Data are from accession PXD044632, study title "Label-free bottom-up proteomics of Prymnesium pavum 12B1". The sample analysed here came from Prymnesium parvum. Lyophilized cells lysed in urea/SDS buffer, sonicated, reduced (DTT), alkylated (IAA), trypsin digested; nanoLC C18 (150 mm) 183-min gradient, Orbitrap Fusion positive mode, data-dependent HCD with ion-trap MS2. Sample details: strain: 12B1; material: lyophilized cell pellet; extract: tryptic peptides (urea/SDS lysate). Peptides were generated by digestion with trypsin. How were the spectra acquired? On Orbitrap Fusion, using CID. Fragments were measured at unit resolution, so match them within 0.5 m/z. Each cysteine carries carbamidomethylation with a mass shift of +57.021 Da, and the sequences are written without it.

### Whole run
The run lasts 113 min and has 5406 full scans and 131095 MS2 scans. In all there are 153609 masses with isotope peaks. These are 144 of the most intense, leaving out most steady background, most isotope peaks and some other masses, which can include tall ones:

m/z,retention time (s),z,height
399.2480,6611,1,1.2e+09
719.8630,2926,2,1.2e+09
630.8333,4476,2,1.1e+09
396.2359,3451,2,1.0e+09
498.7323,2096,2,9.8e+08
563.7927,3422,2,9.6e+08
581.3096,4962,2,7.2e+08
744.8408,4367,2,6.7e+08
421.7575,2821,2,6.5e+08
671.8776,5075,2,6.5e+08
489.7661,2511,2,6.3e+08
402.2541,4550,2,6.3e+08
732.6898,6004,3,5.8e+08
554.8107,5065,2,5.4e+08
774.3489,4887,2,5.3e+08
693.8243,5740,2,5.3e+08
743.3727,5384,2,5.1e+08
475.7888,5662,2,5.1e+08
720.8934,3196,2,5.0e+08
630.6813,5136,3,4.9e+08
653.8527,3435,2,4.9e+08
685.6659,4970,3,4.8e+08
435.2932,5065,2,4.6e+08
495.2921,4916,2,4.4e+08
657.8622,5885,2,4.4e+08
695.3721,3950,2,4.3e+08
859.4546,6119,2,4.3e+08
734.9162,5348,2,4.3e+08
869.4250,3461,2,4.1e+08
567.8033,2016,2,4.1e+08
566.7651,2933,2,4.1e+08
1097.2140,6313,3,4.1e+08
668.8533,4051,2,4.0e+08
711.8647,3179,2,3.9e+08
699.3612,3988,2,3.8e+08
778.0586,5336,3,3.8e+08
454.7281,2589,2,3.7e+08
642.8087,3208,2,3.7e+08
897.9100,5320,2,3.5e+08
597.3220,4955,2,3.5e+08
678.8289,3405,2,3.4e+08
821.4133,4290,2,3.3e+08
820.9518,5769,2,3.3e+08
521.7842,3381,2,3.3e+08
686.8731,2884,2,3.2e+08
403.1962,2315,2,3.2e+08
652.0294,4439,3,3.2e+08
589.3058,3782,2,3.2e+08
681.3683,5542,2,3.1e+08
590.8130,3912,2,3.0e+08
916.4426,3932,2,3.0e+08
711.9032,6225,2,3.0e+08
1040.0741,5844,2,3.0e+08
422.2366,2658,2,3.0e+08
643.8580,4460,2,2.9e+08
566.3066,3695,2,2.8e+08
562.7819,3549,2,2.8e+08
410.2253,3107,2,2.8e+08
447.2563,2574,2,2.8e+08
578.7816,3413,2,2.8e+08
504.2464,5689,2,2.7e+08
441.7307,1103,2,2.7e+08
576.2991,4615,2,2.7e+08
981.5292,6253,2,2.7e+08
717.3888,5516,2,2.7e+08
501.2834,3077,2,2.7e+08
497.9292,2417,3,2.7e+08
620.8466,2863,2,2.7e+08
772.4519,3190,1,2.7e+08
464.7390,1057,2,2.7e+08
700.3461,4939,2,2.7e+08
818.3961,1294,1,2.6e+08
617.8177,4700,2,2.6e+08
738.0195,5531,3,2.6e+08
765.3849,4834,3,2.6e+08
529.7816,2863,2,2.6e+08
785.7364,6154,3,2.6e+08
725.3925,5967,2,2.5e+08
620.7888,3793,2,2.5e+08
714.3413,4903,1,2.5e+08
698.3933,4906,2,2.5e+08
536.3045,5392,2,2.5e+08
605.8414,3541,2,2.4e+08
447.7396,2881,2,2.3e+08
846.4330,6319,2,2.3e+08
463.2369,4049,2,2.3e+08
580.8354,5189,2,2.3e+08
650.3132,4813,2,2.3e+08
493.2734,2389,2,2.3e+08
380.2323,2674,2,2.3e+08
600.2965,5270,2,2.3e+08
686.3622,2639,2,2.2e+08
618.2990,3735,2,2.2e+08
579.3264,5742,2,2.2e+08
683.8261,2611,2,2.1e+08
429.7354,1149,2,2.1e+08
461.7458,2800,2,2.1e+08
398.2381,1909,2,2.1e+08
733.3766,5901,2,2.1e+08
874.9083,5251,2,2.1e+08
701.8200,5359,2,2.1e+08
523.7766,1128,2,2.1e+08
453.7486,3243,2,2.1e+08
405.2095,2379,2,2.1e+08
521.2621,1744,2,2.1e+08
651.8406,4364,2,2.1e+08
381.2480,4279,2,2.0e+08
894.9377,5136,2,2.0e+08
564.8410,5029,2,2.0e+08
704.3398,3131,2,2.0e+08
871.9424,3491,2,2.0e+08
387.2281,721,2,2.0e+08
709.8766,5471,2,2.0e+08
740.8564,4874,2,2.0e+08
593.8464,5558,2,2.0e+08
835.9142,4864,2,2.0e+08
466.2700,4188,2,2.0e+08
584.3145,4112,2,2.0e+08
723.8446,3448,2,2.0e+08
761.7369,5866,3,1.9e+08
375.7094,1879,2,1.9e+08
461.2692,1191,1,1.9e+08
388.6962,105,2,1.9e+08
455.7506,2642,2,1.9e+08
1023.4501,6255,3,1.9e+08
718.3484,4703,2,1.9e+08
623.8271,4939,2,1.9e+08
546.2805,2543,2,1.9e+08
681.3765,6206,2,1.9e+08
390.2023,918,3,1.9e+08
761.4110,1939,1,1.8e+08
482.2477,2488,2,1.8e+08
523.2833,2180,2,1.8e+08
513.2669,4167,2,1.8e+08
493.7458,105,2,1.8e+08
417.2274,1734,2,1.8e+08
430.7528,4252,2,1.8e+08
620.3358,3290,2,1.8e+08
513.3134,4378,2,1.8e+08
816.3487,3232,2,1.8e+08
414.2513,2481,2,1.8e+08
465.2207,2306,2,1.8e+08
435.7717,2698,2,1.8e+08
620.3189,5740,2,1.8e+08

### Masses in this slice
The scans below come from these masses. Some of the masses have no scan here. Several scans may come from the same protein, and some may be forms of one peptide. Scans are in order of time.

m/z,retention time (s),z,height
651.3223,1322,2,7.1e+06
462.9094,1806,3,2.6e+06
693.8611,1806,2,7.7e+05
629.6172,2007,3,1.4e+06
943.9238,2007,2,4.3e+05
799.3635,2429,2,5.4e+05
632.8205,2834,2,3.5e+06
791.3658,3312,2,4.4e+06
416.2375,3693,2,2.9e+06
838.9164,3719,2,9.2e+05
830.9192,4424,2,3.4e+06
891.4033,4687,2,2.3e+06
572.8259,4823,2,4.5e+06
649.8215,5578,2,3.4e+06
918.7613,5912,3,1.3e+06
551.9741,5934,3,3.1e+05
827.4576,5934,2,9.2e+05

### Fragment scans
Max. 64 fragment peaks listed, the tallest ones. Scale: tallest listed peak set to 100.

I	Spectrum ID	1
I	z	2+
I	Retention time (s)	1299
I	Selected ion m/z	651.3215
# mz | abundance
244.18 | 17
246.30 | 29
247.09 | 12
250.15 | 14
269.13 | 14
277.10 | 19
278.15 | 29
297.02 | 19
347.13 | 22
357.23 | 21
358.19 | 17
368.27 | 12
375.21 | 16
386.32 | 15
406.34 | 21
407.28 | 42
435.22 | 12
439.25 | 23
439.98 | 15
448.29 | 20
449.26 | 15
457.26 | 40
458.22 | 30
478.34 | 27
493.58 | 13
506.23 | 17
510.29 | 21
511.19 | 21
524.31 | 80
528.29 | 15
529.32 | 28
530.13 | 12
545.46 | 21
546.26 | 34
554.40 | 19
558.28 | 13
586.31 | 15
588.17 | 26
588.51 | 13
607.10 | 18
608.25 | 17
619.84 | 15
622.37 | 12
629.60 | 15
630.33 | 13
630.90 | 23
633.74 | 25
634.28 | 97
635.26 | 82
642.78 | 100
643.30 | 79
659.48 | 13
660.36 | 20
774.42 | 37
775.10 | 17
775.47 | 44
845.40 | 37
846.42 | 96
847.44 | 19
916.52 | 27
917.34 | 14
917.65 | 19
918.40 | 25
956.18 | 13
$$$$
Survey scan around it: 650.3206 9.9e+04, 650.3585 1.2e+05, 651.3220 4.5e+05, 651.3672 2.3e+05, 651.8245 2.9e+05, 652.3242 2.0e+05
Labelled peaks:
- y(2) +AR, 246.30
- y(3) +T, 347.13
- y(4) +T, 448.29
- y(5) +P, 545.46
- y(6) +N, 659.48
- y(7) +D, 774.42
- y(8) +A, 845.40
- y(9) +A, 916.52
- b(3) +AAT, 244.18
- b(5) +AA, 386.32
- b(6) +A, 457.26
- b(7) +A, 528.29
- b(8) +D, 643.30
- b(5)-H2O, 368.27
- b(6)-H2O, 439.25
- b(7)-H2O, 510.29
- y(9) iso1, 917.34
Match: AATAAAADNPTTAR
Certainty: 0.99

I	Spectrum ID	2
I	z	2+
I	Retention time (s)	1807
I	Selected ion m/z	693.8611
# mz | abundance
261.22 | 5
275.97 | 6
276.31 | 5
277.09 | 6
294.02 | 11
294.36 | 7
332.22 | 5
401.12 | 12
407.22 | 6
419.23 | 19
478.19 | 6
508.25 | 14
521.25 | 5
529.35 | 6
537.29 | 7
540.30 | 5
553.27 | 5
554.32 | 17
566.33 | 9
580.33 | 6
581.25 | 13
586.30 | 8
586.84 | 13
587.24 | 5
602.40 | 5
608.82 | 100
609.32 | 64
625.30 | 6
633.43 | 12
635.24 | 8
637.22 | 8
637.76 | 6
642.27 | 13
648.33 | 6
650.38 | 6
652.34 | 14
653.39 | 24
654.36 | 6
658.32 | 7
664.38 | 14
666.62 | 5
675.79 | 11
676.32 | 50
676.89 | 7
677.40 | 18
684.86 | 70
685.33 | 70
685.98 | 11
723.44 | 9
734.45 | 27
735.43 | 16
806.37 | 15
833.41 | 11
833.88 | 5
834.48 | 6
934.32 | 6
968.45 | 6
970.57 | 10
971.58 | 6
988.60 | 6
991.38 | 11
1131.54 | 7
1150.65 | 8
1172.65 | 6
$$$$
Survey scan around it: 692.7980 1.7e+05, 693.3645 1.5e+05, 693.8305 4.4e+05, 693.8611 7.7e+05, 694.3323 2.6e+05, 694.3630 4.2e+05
Labelled peaks:
- y(3) +GGK, 261.22
- y(4) +A, 332.22
- y(5) +S, 419.23
- y(7) +TI, 633.43
- y(8) +T, 734.45
- y(9) +V, 833.41
- y(10) +H, 970.57
- y(12) +SD, 1172.65
- y(12) 2+, 586.84
- b(5), 554.32
- b(6) +V, 653.39
- b(9) +TTI, 968.45
- b(5)-NH3, 537.29
- b(6)-H2O, 635.24
- a(6), 625.30
- precursor-H2O 2+, 685.33
- b(6) iso1, 654.36
- y(8) iso1, 735.43
- y(10) iso1, 971.58
Match: LTSDHVTTISAGGK
Certainty: 0.99

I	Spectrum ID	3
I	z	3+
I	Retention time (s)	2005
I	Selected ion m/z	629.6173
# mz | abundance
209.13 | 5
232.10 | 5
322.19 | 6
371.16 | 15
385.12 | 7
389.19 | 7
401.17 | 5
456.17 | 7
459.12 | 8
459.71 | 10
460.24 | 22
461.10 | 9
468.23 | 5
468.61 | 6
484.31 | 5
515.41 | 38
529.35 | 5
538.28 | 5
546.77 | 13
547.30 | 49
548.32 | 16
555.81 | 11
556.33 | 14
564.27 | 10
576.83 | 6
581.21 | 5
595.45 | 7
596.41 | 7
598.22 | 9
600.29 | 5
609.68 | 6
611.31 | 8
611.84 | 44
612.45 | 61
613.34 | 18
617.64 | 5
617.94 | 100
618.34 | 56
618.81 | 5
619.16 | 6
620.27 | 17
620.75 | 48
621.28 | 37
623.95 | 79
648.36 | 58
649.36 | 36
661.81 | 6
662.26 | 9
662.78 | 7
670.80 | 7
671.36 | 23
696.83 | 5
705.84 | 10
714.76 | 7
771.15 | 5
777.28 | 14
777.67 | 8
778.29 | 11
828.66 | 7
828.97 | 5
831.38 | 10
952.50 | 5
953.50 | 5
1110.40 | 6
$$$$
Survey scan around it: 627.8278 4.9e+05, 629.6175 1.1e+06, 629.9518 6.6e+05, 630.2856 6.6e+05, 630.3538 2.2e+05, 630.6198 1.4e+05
Labelled peaks:
- y(2) +GR, 232.10
- y(4) +NN, 460.24
- y(5) +S, 547.30
- y(6) +T, 648.36
- y(7) +E, 777.28
- y(7) 2+, 389.19
- b(2) +AH, 209.13
- b(3) +L, 322.19
- b(5) +LE, 564.27
- b(9), 952.50
- b(11) +GT, 1110.40
- b(11) 2+, 555.81
- b(12) 2+ +E, 620.75
- b(13) 2+ +T, 670.80
- b(11)-H2O 2+, 546.77
- precursor-H2O 3+, 623.95
- y(4) iso1, 461.10
- y(5) iso1, 548.32
Match: AHLLEDGTDGTETSNNGR
Certainty: 0.99

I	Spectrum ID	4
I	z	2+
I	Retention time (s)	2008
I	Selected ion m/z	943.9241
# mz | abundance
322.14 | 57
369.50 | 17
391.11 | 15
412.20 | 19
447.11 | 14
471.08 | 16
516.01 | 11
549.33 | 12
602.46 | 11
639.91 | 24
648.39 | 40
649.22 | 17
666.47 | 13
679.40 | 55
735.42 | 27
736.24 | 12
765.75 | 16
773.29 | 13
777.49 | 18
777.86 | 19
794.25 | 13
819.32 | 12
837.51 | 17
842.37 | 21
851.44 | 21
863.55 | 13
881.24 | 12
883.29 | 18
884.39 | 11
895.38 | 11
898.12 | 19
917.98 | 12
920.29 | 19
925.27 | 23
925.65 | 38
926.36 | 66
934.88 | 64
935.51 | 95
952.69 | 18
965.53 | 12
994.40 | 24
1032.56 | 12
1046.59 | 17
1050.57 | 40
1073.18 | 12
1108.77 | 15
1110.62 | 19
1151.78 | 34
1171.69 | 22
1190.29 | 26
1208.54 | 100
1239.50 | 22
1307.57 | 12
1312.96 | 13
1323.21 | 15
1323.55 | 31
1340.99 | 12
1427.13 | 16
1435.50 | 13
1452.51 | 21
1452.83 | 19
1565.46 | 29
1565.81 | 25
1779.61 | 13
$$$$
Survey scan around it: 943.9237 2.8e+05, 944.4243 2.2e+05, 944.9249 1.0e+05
Same neutral mass as scan 3, at another charge and at about the same time. Shared peaks include that scan's b(3), b(9), b(11), y(6) and y(7).
Labelled peaks:
- y(6), 648.39
- y(7) +E, 777.49
- y(9) +GT, 935.51
- y(10) +D, 1050.57
- y(11) +T, 1151.78
- y(12) +G, 1208.54
- y(13) +D, 1323.55
- y(14) +E, 1452.51
- y(15) +L, 1565.81
- b(3) +AHL, 322.14
- b(6) +LED, 679.40
- b(8) +GT, 837.51
- b(9) +D, 952.69
- b(11) +GT, 1110.62
- b(12) +E, 1239.50
- y(10)-H2O, 1032.56
- b(8)-H2O, 819.32
- precursor-H2O 2+, 934.88
- y(6) iso1, 649.22
Match: AHLLEDGTDGTETSNNGR
Certainty: 0.99

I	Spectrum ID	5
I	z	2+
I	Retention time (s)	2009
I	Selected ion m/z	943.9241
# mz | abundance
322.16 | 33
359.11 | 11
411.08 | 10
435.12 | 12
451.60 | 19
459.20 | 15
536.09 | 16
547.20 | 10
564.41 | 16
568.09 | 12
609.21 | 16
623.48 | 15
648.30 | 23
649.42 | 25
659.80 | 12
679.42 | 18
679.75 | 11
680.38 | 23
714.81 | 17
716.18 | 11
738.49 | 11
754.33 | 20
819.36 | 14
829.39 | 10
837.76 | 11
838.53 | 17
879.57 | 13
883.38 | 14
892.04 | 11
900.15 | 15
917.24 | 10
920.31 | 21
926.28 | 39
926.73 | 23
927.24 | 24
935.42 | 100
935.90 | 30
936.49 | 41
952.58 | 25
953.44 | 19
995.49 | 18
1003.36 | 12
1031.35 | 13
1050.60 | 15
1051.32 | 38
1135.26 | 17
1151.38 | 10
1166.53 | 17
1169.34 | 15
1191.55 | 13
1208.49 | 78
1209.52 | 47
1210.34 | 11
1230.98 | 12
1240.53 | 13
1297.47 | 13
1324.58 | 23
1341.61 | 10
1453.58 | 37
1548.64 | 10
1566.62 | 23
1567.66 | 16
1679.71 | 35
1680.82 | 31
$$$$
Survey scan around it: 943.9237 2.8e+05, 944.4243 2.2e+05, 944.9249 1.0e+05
Same precursor as scan 4 and at about the same time. Recurring here: scan 4's b(3), b(6), b(9), y(6), y(9), y(11) and y(12).
Labelled peaks:
- y(5), 547.20
- y(6) +T, 648.30
- y(9) +GTE, 935.42
- y(11) +TD, 1151.38
- y(12) +G, 1208.49
- b(3) +AHL, 322.16
- b(5) +LE, 564.41
- b(6) +D, 679.42
- b(9) +GTD, 952.58
- y(15)-NH3, 1548.64
- b(8)-H2O, 819.36
- precursor-NH3 2+, 935.90
- b(9) iso1, 953.44
- y(12) iso1, 1209.52
Match: AHLLEDGTDGTETSNNGR
Certainty: 0.99

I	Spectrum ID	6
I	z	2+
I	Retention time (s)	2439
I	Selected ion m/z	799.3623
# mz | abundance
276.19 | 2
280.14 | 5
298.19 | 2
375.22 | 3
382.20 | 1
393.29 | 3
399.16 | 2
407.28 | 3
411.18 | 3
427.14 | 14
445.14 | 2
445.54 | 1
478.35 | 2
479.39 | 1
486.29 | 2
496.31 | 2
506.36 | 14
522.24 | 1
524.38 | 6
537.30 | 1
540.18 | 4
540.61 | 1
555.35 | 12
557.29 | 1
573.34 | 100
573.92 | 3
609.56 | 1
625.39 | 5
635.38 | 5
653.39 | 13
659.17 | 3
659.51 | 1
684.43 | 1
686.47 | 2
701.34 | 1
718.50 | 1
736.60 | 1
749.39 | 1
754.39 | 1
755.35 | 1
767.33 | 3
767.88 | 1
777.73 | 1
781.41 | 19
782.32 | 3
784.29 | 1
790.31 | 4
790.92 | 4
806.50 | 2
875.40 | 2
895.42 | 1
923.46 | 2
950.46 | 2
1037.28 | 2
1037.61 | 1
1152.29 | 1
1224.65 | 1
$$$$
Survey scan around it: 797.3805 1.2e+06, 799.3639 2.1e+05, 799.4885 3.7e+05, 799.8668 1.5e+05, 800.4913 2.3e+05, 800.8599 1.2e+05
Labelled peaks:
- y(7), 659.17
- y(10) +GSF, 950.46
- y(11) +S, 1037.28
- precursor-H2O 2+, 790.31
Match: TPSGM[+15.9949]ASGSFGPTTAGR
Certainty: 0.90

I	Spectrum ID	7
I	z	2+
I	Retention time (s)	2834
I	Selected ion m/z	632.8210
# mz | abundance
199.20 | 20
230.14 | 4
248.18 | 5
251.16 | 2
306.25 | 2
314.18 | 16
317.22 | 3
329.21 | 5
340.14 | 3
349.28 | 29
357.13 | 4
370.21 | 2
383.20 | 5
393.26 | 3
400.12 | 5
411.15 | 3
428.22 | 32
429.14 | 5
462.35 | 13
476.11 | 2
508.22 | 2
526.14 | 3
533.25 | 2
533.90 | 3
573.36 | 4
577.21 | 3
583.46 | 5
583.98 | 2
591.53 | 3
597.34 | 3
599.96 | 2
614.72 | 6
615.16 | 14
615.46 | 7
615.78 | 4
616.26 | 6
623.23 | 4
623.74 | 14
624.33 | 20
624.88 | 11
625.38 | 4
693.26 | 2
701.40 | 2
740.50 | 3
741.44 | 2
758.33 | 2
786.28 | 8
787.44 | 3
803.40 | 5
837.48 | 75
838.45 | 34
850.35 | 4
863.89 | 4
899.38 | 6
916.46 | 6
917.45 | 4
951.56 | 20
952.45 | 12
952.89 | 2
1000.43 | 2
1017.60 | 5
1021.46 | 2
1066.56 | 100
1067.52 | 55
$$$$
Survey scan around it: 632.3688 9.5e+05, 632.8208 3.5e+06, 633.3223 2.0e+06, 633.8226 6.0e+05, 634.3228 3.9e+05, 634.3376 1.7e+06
Labelled peaks:
- y(2) +TK, 248.18
- y(3) +T, 349.28
- y(4) +I, 462.35
- y(6) +DY, 740.50
- y(7) +P, 837.48
- y(8) +N, 951.56
- y(9) +D, 1066.56
- b(2) +VV, 199.20
- b(3) +D, 314.18
- b(4) +N, 428.22
- b(7) +PDY, 803.40
- b(8) +I, 916.46
- b(9) +T, 1017.60
- y(2)-H2O, 230.14
- b(4)-NH3, 411.15
- b(5)-NH3, 508.22
- b(6)-NH3, 623.23
- b(7)-NH3, 786.28
- b(8)-NH3, 899.38
- b(9)-NH3, 1000.43
- precursor-H2O 2+, 623.74
- b(4) iso1, 429.14
- b(7)-NH3 iso1, 787.44
- y(7) iso1, 838.45
- b(8) iso1, 917.45
- y(8) iso1, 952.45
- y(9) iso1, 1067.52
Match: VVDNPDYITTK
Certainty: 0.99

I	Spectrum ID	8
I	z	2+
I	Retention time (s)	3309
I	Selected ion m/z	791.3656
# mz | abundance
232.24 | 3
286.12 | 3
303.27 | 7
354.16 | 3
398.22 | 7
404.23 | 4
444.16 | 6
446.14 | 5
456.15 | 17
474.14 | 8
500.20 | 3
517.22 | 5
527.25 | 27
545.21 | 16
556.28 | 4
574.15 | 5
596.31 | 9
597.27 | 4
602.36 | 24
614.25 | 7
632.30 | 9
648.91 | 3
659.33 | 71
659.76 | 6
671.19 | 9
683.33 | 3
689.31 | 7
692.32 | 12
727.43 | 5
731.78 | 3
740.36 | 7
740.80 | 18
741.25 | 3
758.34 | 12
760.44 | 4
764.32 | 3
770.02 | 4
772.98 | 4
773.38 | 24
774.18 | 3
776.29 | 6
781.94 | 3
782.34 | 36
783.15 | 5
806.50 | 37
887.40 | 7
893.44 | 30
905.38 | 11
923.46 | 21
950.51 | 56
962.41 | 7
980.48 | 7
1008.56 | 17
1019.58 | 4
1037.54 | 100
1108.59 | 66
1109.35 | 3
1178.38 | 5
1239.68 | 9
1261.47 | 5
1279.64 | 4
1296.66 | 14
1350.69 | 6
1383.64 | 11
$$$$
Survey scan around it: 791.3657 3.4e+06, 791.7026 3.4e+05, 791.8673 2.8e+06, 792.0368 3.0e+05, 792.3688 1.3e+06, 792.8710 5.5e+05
Compared with scan 6, this peptide measures about 15.99 Da lighter. Shared peaks include that scan's y(7), y(10) and y(11).
Labelled peaks:
- y(2) +GR, 232.24
- y(3) +A, 303.27
- y(4) +T, 404.23
- y(6) +PT, 602.36
- y(7) +G, 659.33
- y(8) +F, 806.50
- y(9) +S, 893.44
- y(10) +G, 950.51
- y(11) +S, 1037.54
- y(12) +A, 1108.59
- y(13) +M, 1239.68
- y(14) +G, 1296.66
- y(14) 2+, 648.91
- y(15) +S, 1383.64
- y(15) 2+, 692.32
- y(16) 2+ +P, 740.80
- b(5), 474.14
- b(6) +A, 545.21
- b(7) +S, 632.30
- b(8) +G, 689.31
- b(9) +S, 776.29
- b(10) +F, 923.46
- b(11) +G, 980.48
- b(15), 1350.69
- y(11)-H2O, 1019.58
- b(5)-H2O, 456.15
- b(6)-H2O, 527.25
- b(7)-H2O, 614.25
- b(8)-H2O, 671.19
- b(9)-H2O, 758.34
- b(10)-H2O, 905.38
- b(11)-H2O, 962.41
- a(6), 517.22
- precursor-H2O 2+, 782.34
Match: TPSGMASGSFGPTTAGR
Certainty: 0.99

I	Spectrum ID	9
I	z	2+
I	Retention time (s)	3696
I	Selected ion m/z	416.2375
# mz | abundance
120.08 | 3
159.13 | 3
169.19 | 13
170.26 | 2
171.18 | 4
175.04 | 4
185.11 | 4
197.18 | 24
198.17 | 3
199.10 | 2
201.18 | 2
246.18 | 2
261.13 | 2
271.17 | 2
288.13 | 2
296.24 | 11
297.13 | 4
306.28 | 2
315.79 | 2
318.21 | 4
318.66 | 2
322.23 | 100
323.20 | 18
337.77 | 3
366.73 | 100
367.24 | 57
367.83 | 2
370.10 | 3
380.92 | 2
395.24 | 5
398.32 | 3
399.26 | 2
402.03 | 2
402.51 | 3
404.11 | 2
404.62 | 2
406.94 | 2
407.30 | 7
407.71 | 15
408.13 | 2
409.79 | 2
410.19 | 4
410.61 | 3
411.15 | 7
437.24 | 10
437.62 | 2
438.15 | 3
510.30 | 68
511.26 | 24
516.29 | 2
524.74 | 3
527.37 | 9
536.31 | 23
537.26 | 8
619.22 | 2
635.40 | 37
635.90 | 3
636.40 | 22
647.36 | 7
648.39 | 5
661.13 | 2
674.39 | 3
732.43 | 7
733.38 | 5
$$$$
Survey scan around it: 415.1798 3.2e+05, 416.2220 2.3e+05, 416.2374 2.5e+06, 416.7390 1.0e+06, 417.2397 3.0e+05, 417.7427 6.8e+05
Labelled peaks:
- y(1) +R, 175.04
- y(2) +F, 322.23
- y(3) +D, 437.24
- y(4) +V, 536.31
- y(5) +V, 635.40
- y(5) 2+, 318.21
- y(6) +P, 732.43
- y(6) 2+, 366.73
- b(2) +VP, 197.18
- b(3) +V, 296.24
- b(4) +V, 395.24
- b(5) +D, 510.30
- a(2), 169.19
- precursor-H2O 2+, 407.30
- imm F, 120.08
- b(5) iso1, 511.26
- y(4) iso1, 537.26
Match: VPVVDFR
Certainty: 0.99

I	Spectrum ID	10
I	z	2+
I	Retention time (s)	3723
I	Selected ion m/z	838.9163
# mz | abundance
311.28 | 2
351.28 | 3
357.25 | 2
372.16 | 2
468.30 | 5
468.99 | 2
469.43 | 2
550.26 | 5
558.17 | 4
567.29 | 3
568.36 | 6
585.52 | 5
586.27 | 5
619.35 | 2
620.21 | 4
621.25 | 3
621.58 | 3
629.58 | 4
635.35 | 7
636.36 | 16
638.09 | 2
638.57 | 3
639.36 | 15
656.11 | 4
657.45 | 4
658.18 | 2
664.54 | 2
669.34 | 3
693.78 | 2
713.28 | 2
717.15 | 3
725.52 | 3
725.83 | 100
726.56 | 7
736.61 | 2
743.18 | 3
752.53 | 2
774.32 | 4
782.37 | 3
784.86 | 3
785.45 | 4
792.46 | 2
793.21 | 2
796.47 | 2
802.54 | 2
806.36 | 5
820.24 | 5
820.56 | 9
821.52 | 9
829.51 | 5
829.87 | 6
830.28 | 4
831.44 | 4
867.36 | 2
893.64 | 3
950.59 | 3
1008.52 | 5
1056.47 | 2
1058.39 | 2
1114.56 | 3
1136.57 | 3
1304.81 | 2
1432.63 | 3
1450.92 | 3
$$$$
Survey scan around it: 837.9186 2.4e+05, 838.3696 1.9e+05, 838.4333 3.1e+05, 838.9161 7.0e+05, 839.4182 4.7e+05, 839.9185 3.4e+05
Labelled peaks:
- y(3) +M[+15.9949]GK, 351.28
- y(8), 792.46
- y(10) +DT, 1008.52
- y(11) +Q, 1136.57
- y(14) 2+ +PGC, 725.83
- b(6), 669.34
- b(11), 1114.56
- y(14)-H2O, 1432.63
- b(8)-H2O, 867.36
Match: ILPGCQDTGTAIVM[+15.9949]GK
Certainty: 0.99

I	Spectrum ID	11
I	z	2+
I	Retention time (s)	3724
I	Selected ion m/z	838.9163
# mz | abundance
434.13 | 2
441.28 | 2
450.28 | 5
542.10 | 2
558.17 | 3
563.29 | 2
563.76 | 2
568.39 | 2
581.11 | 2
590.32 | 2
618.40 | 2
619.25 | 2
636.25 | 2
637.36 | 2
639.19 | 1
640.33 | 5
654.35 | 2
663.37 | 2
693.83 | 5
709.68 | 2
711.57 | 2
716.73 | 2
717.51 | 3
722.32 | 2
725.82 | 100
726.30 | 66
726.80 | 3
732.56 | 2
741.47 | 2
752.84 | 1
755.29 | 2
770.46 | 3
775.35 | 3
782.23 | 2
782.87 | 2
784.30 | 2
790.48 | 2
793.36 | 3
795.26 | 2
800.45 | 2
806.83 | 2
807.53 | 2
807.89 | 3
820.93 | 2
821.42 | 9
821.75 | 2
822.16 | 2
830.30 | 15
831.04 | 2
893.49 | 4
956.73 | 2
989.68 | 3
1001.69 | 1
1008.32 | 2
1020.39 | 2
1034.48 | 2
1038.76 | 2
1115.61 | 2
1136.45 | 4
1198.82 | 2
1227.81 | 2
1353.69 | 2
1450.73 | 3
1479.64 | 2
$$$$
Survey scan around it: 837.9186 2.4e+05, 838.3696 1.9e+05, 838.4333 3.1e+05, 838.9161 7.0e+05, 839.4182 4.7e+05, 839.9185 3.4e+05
Labelled peaks:
- y(4), 450.28
- y(9), 893.49
- y(11) +QD, 1136.45
- y(14) +PGC, 1450.73
- y(14) 2+, 725.82
- y(8)-NH3, 775.35
Match: ILPGCQDTGTAIVM[+15.9949]GK
Certainty: 0.99

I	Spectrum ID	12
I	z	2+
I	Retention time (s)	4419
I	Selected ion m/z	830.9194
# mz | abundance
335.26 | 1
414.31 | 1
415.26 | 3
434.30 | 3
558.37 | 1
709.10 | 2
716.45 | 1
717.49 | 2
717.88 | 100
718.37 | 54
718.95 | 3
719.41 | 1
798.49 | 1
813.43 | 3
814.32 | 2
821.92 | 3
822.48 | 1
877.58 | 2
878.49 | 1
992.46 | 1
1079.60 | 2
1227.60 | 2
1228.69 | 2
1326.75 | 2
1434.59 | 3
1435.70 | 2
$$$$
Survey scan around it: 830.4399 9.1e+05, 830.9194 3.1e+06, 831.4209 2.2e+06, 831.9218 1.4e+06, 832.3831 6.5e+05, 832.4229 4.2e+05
Compared with scan 11, the neutral mass is about 15.99 Da lighter. Moved by the same mass, divided by the ion's charge: that scan's y(4) to 434.30, y(9) to 877.58, y(14) to 1434.59, y(14) 2+ to 717.88.
Labelled peaks:
- y(3) +MGK, 335.26
- y(4) +V, 434.30
- y(9), 877.58
- y(14), 1434.59
- y(14) 2+, 717.88
- b(12), 1227.60
- b(13) +V, 1326.75
- precursor-H2O 2+, 821.92
- y(9) iso1, 878.49
- b(12) iso1, 1228.69
- y(14) iso1, 1435.70
Match: ILPGCQDTGTAIVMGK
Certainty: 0.90

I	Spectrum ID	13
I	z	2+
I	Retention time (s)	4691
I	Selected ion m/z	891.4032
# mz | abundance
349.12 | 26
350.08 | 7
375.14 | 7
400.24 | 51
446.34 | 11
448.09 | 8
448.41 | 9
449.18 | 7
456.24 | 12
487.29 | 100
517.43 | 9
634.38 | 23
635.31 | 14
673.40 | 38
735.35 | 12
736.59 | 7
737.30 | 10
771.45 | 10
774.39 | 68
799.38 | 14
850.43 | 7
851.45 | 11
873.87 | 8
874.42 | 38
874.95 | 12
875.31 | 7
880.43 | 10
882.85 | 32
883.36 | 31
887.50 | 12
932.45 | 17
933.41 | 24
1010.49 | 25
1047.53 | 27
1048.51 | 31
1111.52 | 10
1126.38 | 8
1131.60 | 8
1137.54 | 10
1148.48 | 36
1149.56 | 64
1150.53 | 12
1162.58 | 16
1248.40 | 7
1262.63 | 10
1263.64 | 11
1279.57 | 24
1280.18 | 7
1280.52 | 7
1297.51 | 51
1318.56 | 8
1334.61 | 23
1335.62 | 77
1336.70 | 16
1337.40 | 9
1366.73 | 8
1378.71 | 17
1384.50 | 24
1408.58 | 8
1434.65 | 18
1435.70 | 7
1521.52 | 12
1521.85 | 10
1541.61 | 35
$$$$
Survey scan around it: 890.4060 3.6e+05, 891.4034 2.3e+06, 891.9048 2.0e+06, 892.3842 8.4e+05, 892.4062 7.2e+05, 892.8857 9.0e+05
Labelled peaks:
- y(3) +LSR, 375.14
- y(4) +A, 446.34
- y(5) +A, 517.43
- y(9), 932.45
- y(10) +D, 1047.53
- y(11) +T, 1148.48
- y(12) +W, 1334.61
- b(3) +GQY, 349.12
- b(4) +V, 448.09
- b(5) +W, 634.38
- b(6) +T, 735.35
- b(7) +D, 850.43
- y(11)-NH3, 1131.60
- b(11)-NH3, 1248.40
- b(12)-H2O, 1318.56
- precursor-H2O 2+, 882.85
- precursor-NH3 2+, 883.36
- b(3) iso1, 350.08
Match: GQYVWTDGNDEAALSR
Certainty: 0.99

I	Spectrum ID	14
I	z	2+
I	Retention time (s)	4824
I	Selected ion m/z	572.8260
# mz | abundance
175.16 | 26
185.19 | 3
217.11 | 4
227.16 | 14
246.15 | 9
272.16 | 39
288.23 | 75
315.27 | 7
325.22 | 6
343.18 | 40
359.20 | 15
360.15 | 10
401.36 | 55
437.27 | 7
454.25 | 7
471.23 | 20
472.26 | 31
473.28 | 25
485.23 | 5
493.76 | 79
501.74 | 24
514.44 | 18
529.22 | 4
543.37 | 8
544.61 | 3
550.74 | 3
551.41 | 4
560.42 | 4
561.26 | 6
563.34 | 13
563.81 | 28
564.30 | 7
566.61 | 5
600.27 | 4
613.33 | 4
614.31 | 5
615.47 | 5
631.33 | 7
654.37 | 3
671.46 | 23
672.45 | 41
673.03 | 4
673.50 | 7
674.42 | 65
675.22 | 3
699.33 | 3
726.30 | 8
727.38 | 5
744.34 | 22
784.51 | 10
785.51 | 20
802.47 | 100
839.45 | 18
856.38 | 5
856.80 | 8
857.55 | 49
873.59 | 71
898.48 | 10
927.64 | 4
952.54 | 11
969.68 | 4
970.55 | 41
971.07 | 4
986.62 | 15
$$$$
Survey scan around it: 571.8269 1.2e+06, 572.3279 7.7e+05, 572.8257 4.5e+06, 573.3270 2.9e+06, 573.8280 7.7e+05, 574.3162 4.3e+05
Labelled peaks:
- y(1) +R, 175.16
- y(2) +I, 288.23
- y(3) +L, 401.36
- y(4) +L, 514.44
- y(5) +C, 674.42
- y(6) +Q, 802.47
- y(7) +A, 873.59
- y(7) 2+, 437.27
- y(8) +L, 986.62
- y(8) 2+, 493.76
- b(3) +SAL, 272.16
- b(4) +A, 343.18
- b(5) +Q, 471.23
- b(6) +C, 631.33
- b(7) +L, 744.34
- b(8) +L, 857.55
- b(9) +I, 970.55
- y(6)-H2O, 784.51
- y(6)-NH3, 785.51
- b(4)-H2O, 325.22
- b(5)-NH3, 454.25
- b(6)-H2O, 613.33
- b(6)-NH3, 614.31
- b(7)-H2O, 726.30
- b(8)-H2O, 839.45
- b(9)-H2O, 952.54
- a(4), 315.27
- precursor-H2O 2+, 563.81
Match: SALAQCLLIR
Certainty: 0.99

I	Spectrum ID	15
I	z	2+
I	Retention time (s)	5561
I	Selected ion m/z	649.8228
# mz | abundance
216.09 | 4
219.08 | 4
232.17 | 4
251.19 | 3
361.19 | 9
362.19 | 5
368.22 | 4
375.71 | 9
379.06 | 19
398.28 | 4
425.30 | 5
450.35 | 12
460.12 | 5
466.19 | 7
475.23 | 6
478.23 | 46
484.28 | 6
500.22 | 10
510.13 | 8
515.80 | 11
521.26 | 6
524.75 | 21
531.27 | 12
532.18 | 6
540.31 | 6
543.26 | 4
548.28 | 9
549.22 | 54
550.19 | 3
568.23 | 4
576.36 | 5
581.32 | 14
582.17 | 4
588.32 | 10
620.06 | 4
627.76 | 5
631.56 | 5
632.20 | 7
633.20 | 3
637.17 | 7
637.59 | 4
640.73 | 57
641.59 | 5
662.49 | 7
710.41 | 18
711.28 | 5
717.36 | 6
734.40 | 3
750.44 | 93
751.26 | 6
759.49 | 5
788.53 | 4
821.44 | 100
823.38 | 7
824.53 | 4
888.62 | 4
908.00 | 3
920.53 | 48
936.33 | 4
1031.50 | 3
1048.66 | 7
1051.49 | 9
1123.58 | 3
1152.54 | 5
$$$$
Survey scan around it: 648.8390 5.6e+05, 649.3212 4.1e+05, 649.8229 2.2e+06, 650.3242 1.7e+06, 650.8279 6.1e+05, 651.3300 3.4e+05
Labelled peaks:
- y(3) +MFK, 425.30
- y(4) +D, 540.31
- y(6) +PL, 750.44
- y(6) 2+, 375.71
- y(7) +A, 821.44
- y(8) +V, 920.53
- y(9) +Q, 1048.66
- y(9) 2+, 524.75
- b(2) +YS, 251.19
- b(3) +Q, 379.06
- b(4) +V, 478.23
- b(5) +A, 549.22
- b(7) +PL, 759.49
- b(10) +DMF, 1152.54
- y(9)-NH3, 1031.50
- y(9)-H2O 2+, 515.80
- b(3)-H2O, 361.19
- b(5)-H2O, 531.27
- a(4), 450.35
- a(5), 521.26
- precursor-H2O 2+, 640.73
- b(5) iso1, 550.19
- y(6) iso1, 751.26
Match: YSQVAPLDMFK
Certainty: 0.99

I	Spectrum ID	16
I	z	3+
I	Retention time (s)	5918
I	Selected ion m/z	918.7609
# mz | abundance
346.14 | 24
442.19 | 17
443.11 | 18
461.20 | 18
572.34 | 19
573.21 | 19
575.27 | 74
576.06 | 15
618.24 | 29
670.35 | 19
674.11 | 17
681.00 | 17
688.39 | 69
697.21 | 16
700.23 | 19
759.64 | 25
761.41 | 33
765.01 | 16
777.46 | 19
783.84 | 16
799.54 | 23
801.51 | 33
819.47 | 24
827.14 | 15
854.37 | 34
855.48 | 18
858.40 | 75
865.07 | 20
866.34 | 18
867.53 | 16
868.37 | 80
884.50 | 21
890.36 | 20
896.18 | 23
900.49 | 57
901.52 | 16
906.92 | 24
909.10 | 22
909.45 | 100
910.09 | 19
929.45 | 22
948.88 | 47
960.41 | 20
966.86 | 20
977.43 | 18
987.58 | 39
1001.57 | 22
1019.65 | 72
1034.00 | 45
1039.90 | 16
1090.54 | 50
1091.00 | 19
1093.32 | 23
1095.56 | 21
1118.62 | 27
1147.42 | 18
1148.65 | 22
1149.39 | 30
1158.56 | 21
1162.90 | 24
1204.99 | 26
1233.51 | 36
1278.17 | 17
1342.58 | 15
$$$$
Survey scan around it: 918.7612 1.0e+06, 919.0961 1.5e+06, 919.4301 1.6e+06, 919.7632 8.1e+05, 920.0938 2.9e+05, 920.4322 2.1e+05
Labelled peaks:
- y(3) +GNR, 346.14
- y(4) +D, 461.20
- y(5) +N, 575.27
- y(6) +I, 688.39
- y(7) +L, 801.51
- y(8) +G, 858.40
- y(9) +E, 987.58
- y(10) +M, 1118.62
- y(11) +D, 1233.51
- y(15) 2+, 868.37
- b(8), 819.47
- b(10) +VT, 1019.65
- b(14) 2+, 761.41
- b(16) 2+ +DM, 884.50
- b(17) 2+ +E, 948.88
- b(18) 2+ +G, 977.43
- b(19) 2+ +L, 1034.00
- b(20) 2+ +I, 1090.54
- b(22) 2+ +ND, 1204.99
- y(6)-H2O, 670.35
- b(9)-H2O, 900.49
- b(10)-H2O, 1001.57
- b(9)-H2O iso1, 901.52
Match: VAMVHPIAVTPCNMDMEGLINDGNR
Certainty: 0.90

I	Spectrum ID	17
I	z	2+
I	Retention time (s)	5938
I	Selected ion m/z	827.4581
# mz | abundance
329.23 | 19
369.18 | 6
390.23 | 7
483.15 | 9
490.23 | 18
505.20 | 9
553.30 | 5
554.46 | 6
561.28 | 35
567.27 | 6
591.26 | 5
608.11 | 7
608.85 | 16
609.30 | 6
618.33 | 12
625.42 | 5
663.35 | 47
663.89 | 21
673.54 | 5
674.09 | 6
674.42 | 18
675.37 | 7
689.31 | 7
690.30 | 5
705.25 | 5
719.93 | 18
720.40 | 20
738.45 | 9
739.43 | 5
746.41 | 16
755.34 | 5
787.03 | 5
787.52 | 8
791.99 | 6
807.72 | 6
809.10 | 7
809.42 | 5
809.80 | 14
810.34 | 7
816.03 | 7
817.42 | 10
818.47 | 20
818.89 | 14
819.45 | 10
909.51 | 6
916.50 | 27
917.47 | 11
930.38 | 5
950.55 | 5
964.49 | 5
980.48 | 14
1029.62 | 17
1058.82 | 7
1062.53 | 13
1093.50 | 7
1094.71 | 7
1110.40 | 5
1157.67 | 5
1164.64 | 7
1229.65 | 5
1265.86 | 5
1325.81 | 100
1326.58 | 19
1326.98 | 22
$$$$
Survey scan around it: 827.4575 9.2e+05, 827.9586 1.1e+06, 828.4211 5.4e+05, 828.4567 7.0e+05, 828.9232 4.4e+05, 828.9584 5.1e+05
Labelled peaks:
- y(5), 490.23
- y(6) +A, 561.28
- y(7) +L, 674.42
- y(8) +I, 787.52
- y(9) +E, 916.50
- y(10) +I, 1029.62
- y(11) +Q, 1157.67
- y(13) +PA, 1325.81
- y(13) 2+, 663.35
- y(14) 2+ +L, 719.93
- b(3) +TNL, 329.23
- b(6) +PAQ, 625.42
- b(7) +I, 738.45
- b(9) +EI, 980.48
- b(10) +L, 1093.50
- b(11) +A, 1164.64
- b(12) +T, 1265.86
- b(7)-H2O, 720.40
- precursor-H2O 2+, 818.47
- y(7) iso1, 675.37
- b(7) iso1, 739.43
- y(9) iso1, 917.47
Match: TNLPAQIEILATAGNK
Certainty: 0.99

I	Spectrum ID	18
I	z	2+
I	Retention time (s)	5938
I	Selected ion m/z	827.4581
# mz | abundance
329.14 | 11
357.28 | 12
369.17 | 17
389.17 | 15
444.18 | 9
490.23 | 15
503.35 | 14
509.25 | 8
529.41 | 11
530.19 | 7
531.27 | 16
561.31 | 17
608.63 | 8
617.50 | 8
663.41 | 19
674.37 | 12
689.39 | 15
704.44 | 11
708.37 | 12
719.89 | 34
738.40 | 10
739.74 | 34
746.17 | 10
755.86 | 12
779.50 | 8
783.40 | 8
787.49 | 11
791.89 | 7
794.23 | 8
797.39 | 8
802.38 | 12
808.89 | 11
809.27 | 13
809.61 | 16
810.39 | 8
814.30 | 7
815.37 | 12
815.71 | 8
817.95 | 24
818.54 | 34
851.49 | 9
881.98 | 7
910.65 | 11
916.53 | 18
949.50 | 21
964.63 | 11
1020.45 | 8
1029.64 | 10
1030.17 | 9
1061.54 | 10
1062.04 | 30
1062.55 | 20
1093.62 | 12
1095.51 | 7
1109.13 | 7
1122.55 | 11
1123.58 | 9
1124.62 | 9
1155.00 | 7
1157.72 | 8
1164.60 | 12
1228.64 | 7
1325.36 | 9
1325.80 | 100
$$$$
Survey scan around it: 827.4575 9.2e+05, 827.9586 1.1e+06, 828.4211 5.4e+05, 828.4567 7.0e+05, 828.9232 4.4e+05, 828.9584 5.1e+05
Same precursor as scan 17 and at about the same time. The peaks in common include scan 17's y(7), y(8), y(9), y(10), y(11), y(13), y(13) 2+ and y(14) 2+.
Labelled peaks:
- y(4), 389.17
- y(5) +T, 490.23
- y(6) +A, 561.31
- y(7) +L, 674.37
- y(8) +I, 787.49
- y(9) +E, 916.53
- y(10) +I, 1029.64
- y(11) +Q, 1157.72
- y(12) +A, 1228.64
- y(13) +P, 1325.80
- y(13) 2+, 663.41
- y(14) 2+ +L, 719.89
- b(3) +TNL, 329.14
- b(7), 738.40
- b(10) +EIL, 1093.62
- b(11) +A, 1164.60
- precursor-H2O 2+, 818.54
Match: TNLPAQIEILATAGNK
Certainty: 0.99

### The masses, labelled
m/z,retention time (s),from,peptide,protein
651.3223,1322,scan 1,AATAAAADNPTTAR,Coatomer subunit gamma (A0AB34IQC3)
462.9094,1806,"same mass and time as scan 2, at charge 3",LTSDHVTTISAGGK,fumarate hydratase (A0AB34J9P3)
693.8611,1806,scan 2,LTSDHVTTISAGGK,fumarate hydratase (A0AB34J9P3)
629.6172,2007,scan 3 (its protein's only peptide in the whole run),AHLLEDGTDGTETSNNGR,UDP-galactose transporter (A0AB34JZ10) (rests on one peptide)
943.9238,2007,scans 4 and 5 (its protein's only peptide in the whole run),AHLLEDGTDGTETSNNGR,UDP-galactose transporter (A0AB34JZ10) (rests on one peptide)
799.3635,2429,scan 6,TPSGM[+15.9949]ASGSFGPTTAGR,fumarate hydratase (A0AB34J9P3)
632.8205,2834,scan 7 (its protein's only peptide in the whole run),VVDNPDYITTK,Delta(24(24(1)))-sterol reductase (A0AB34IMC7) (rests on one peptide)
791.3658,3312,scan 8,TPSGMASGSFGPTTAGR,fumarate hydratase (A0AB34J9P3)
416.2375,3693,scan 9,VPVVDFR,Coatomer subunit gamma (A0AB34IQC3)
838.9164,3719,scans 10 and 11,ILPGCQDTGTAIVM[+15.9949]GK,fumarate hydratase (A0AB34J9P3)
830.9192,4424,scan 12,ILPGCQDTGTAIVMGK,fumarate hydratase (A0AB34J9P3)
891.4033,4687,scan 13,GQYVWTDGNDEAALSR,fumarate hydratase (A0AB34J9P3)
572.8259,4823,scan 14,SALAQCLLIR,Coatomer subunit gamma (A0AB34IQC3)
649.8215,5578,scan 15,YSQVAPLDMFK,fumarate hydratase (A0AB34J9P3)
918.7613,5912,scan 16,VAMVHPIAVTPCNMDMEGLINDGNR,Coatomer subunit gamma (A0AB34IQC3)
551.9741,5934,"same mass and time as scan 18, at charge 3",TNLPAQIEILATAGNK,fumarate hydratase (A0AB34J9P3)
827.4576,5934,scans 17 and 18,TNLPAQIEILATAGNK,fumarate hydratase (A0AB34J9P3)

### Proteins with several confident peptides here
- Scans 1, 9, 14 and 16: 4 peptides of Coatomer subunit gamma (AB1Y20_008390, A0AB34IQC3). These scans cover residues 253-262, 344-368, 634-647 and 811-817 of its 919 residues.
- Scans 2, 6, 8, 10, 11, 12, 13, 15, 17 and 18: 6 peptides of fumarate hydratase (AB1Y20_002565, A0AB34J9P3). These scans cover residues 46-59, 123-138, 140-155, 168-178, 184-199 and 449-465 of its 564 residues.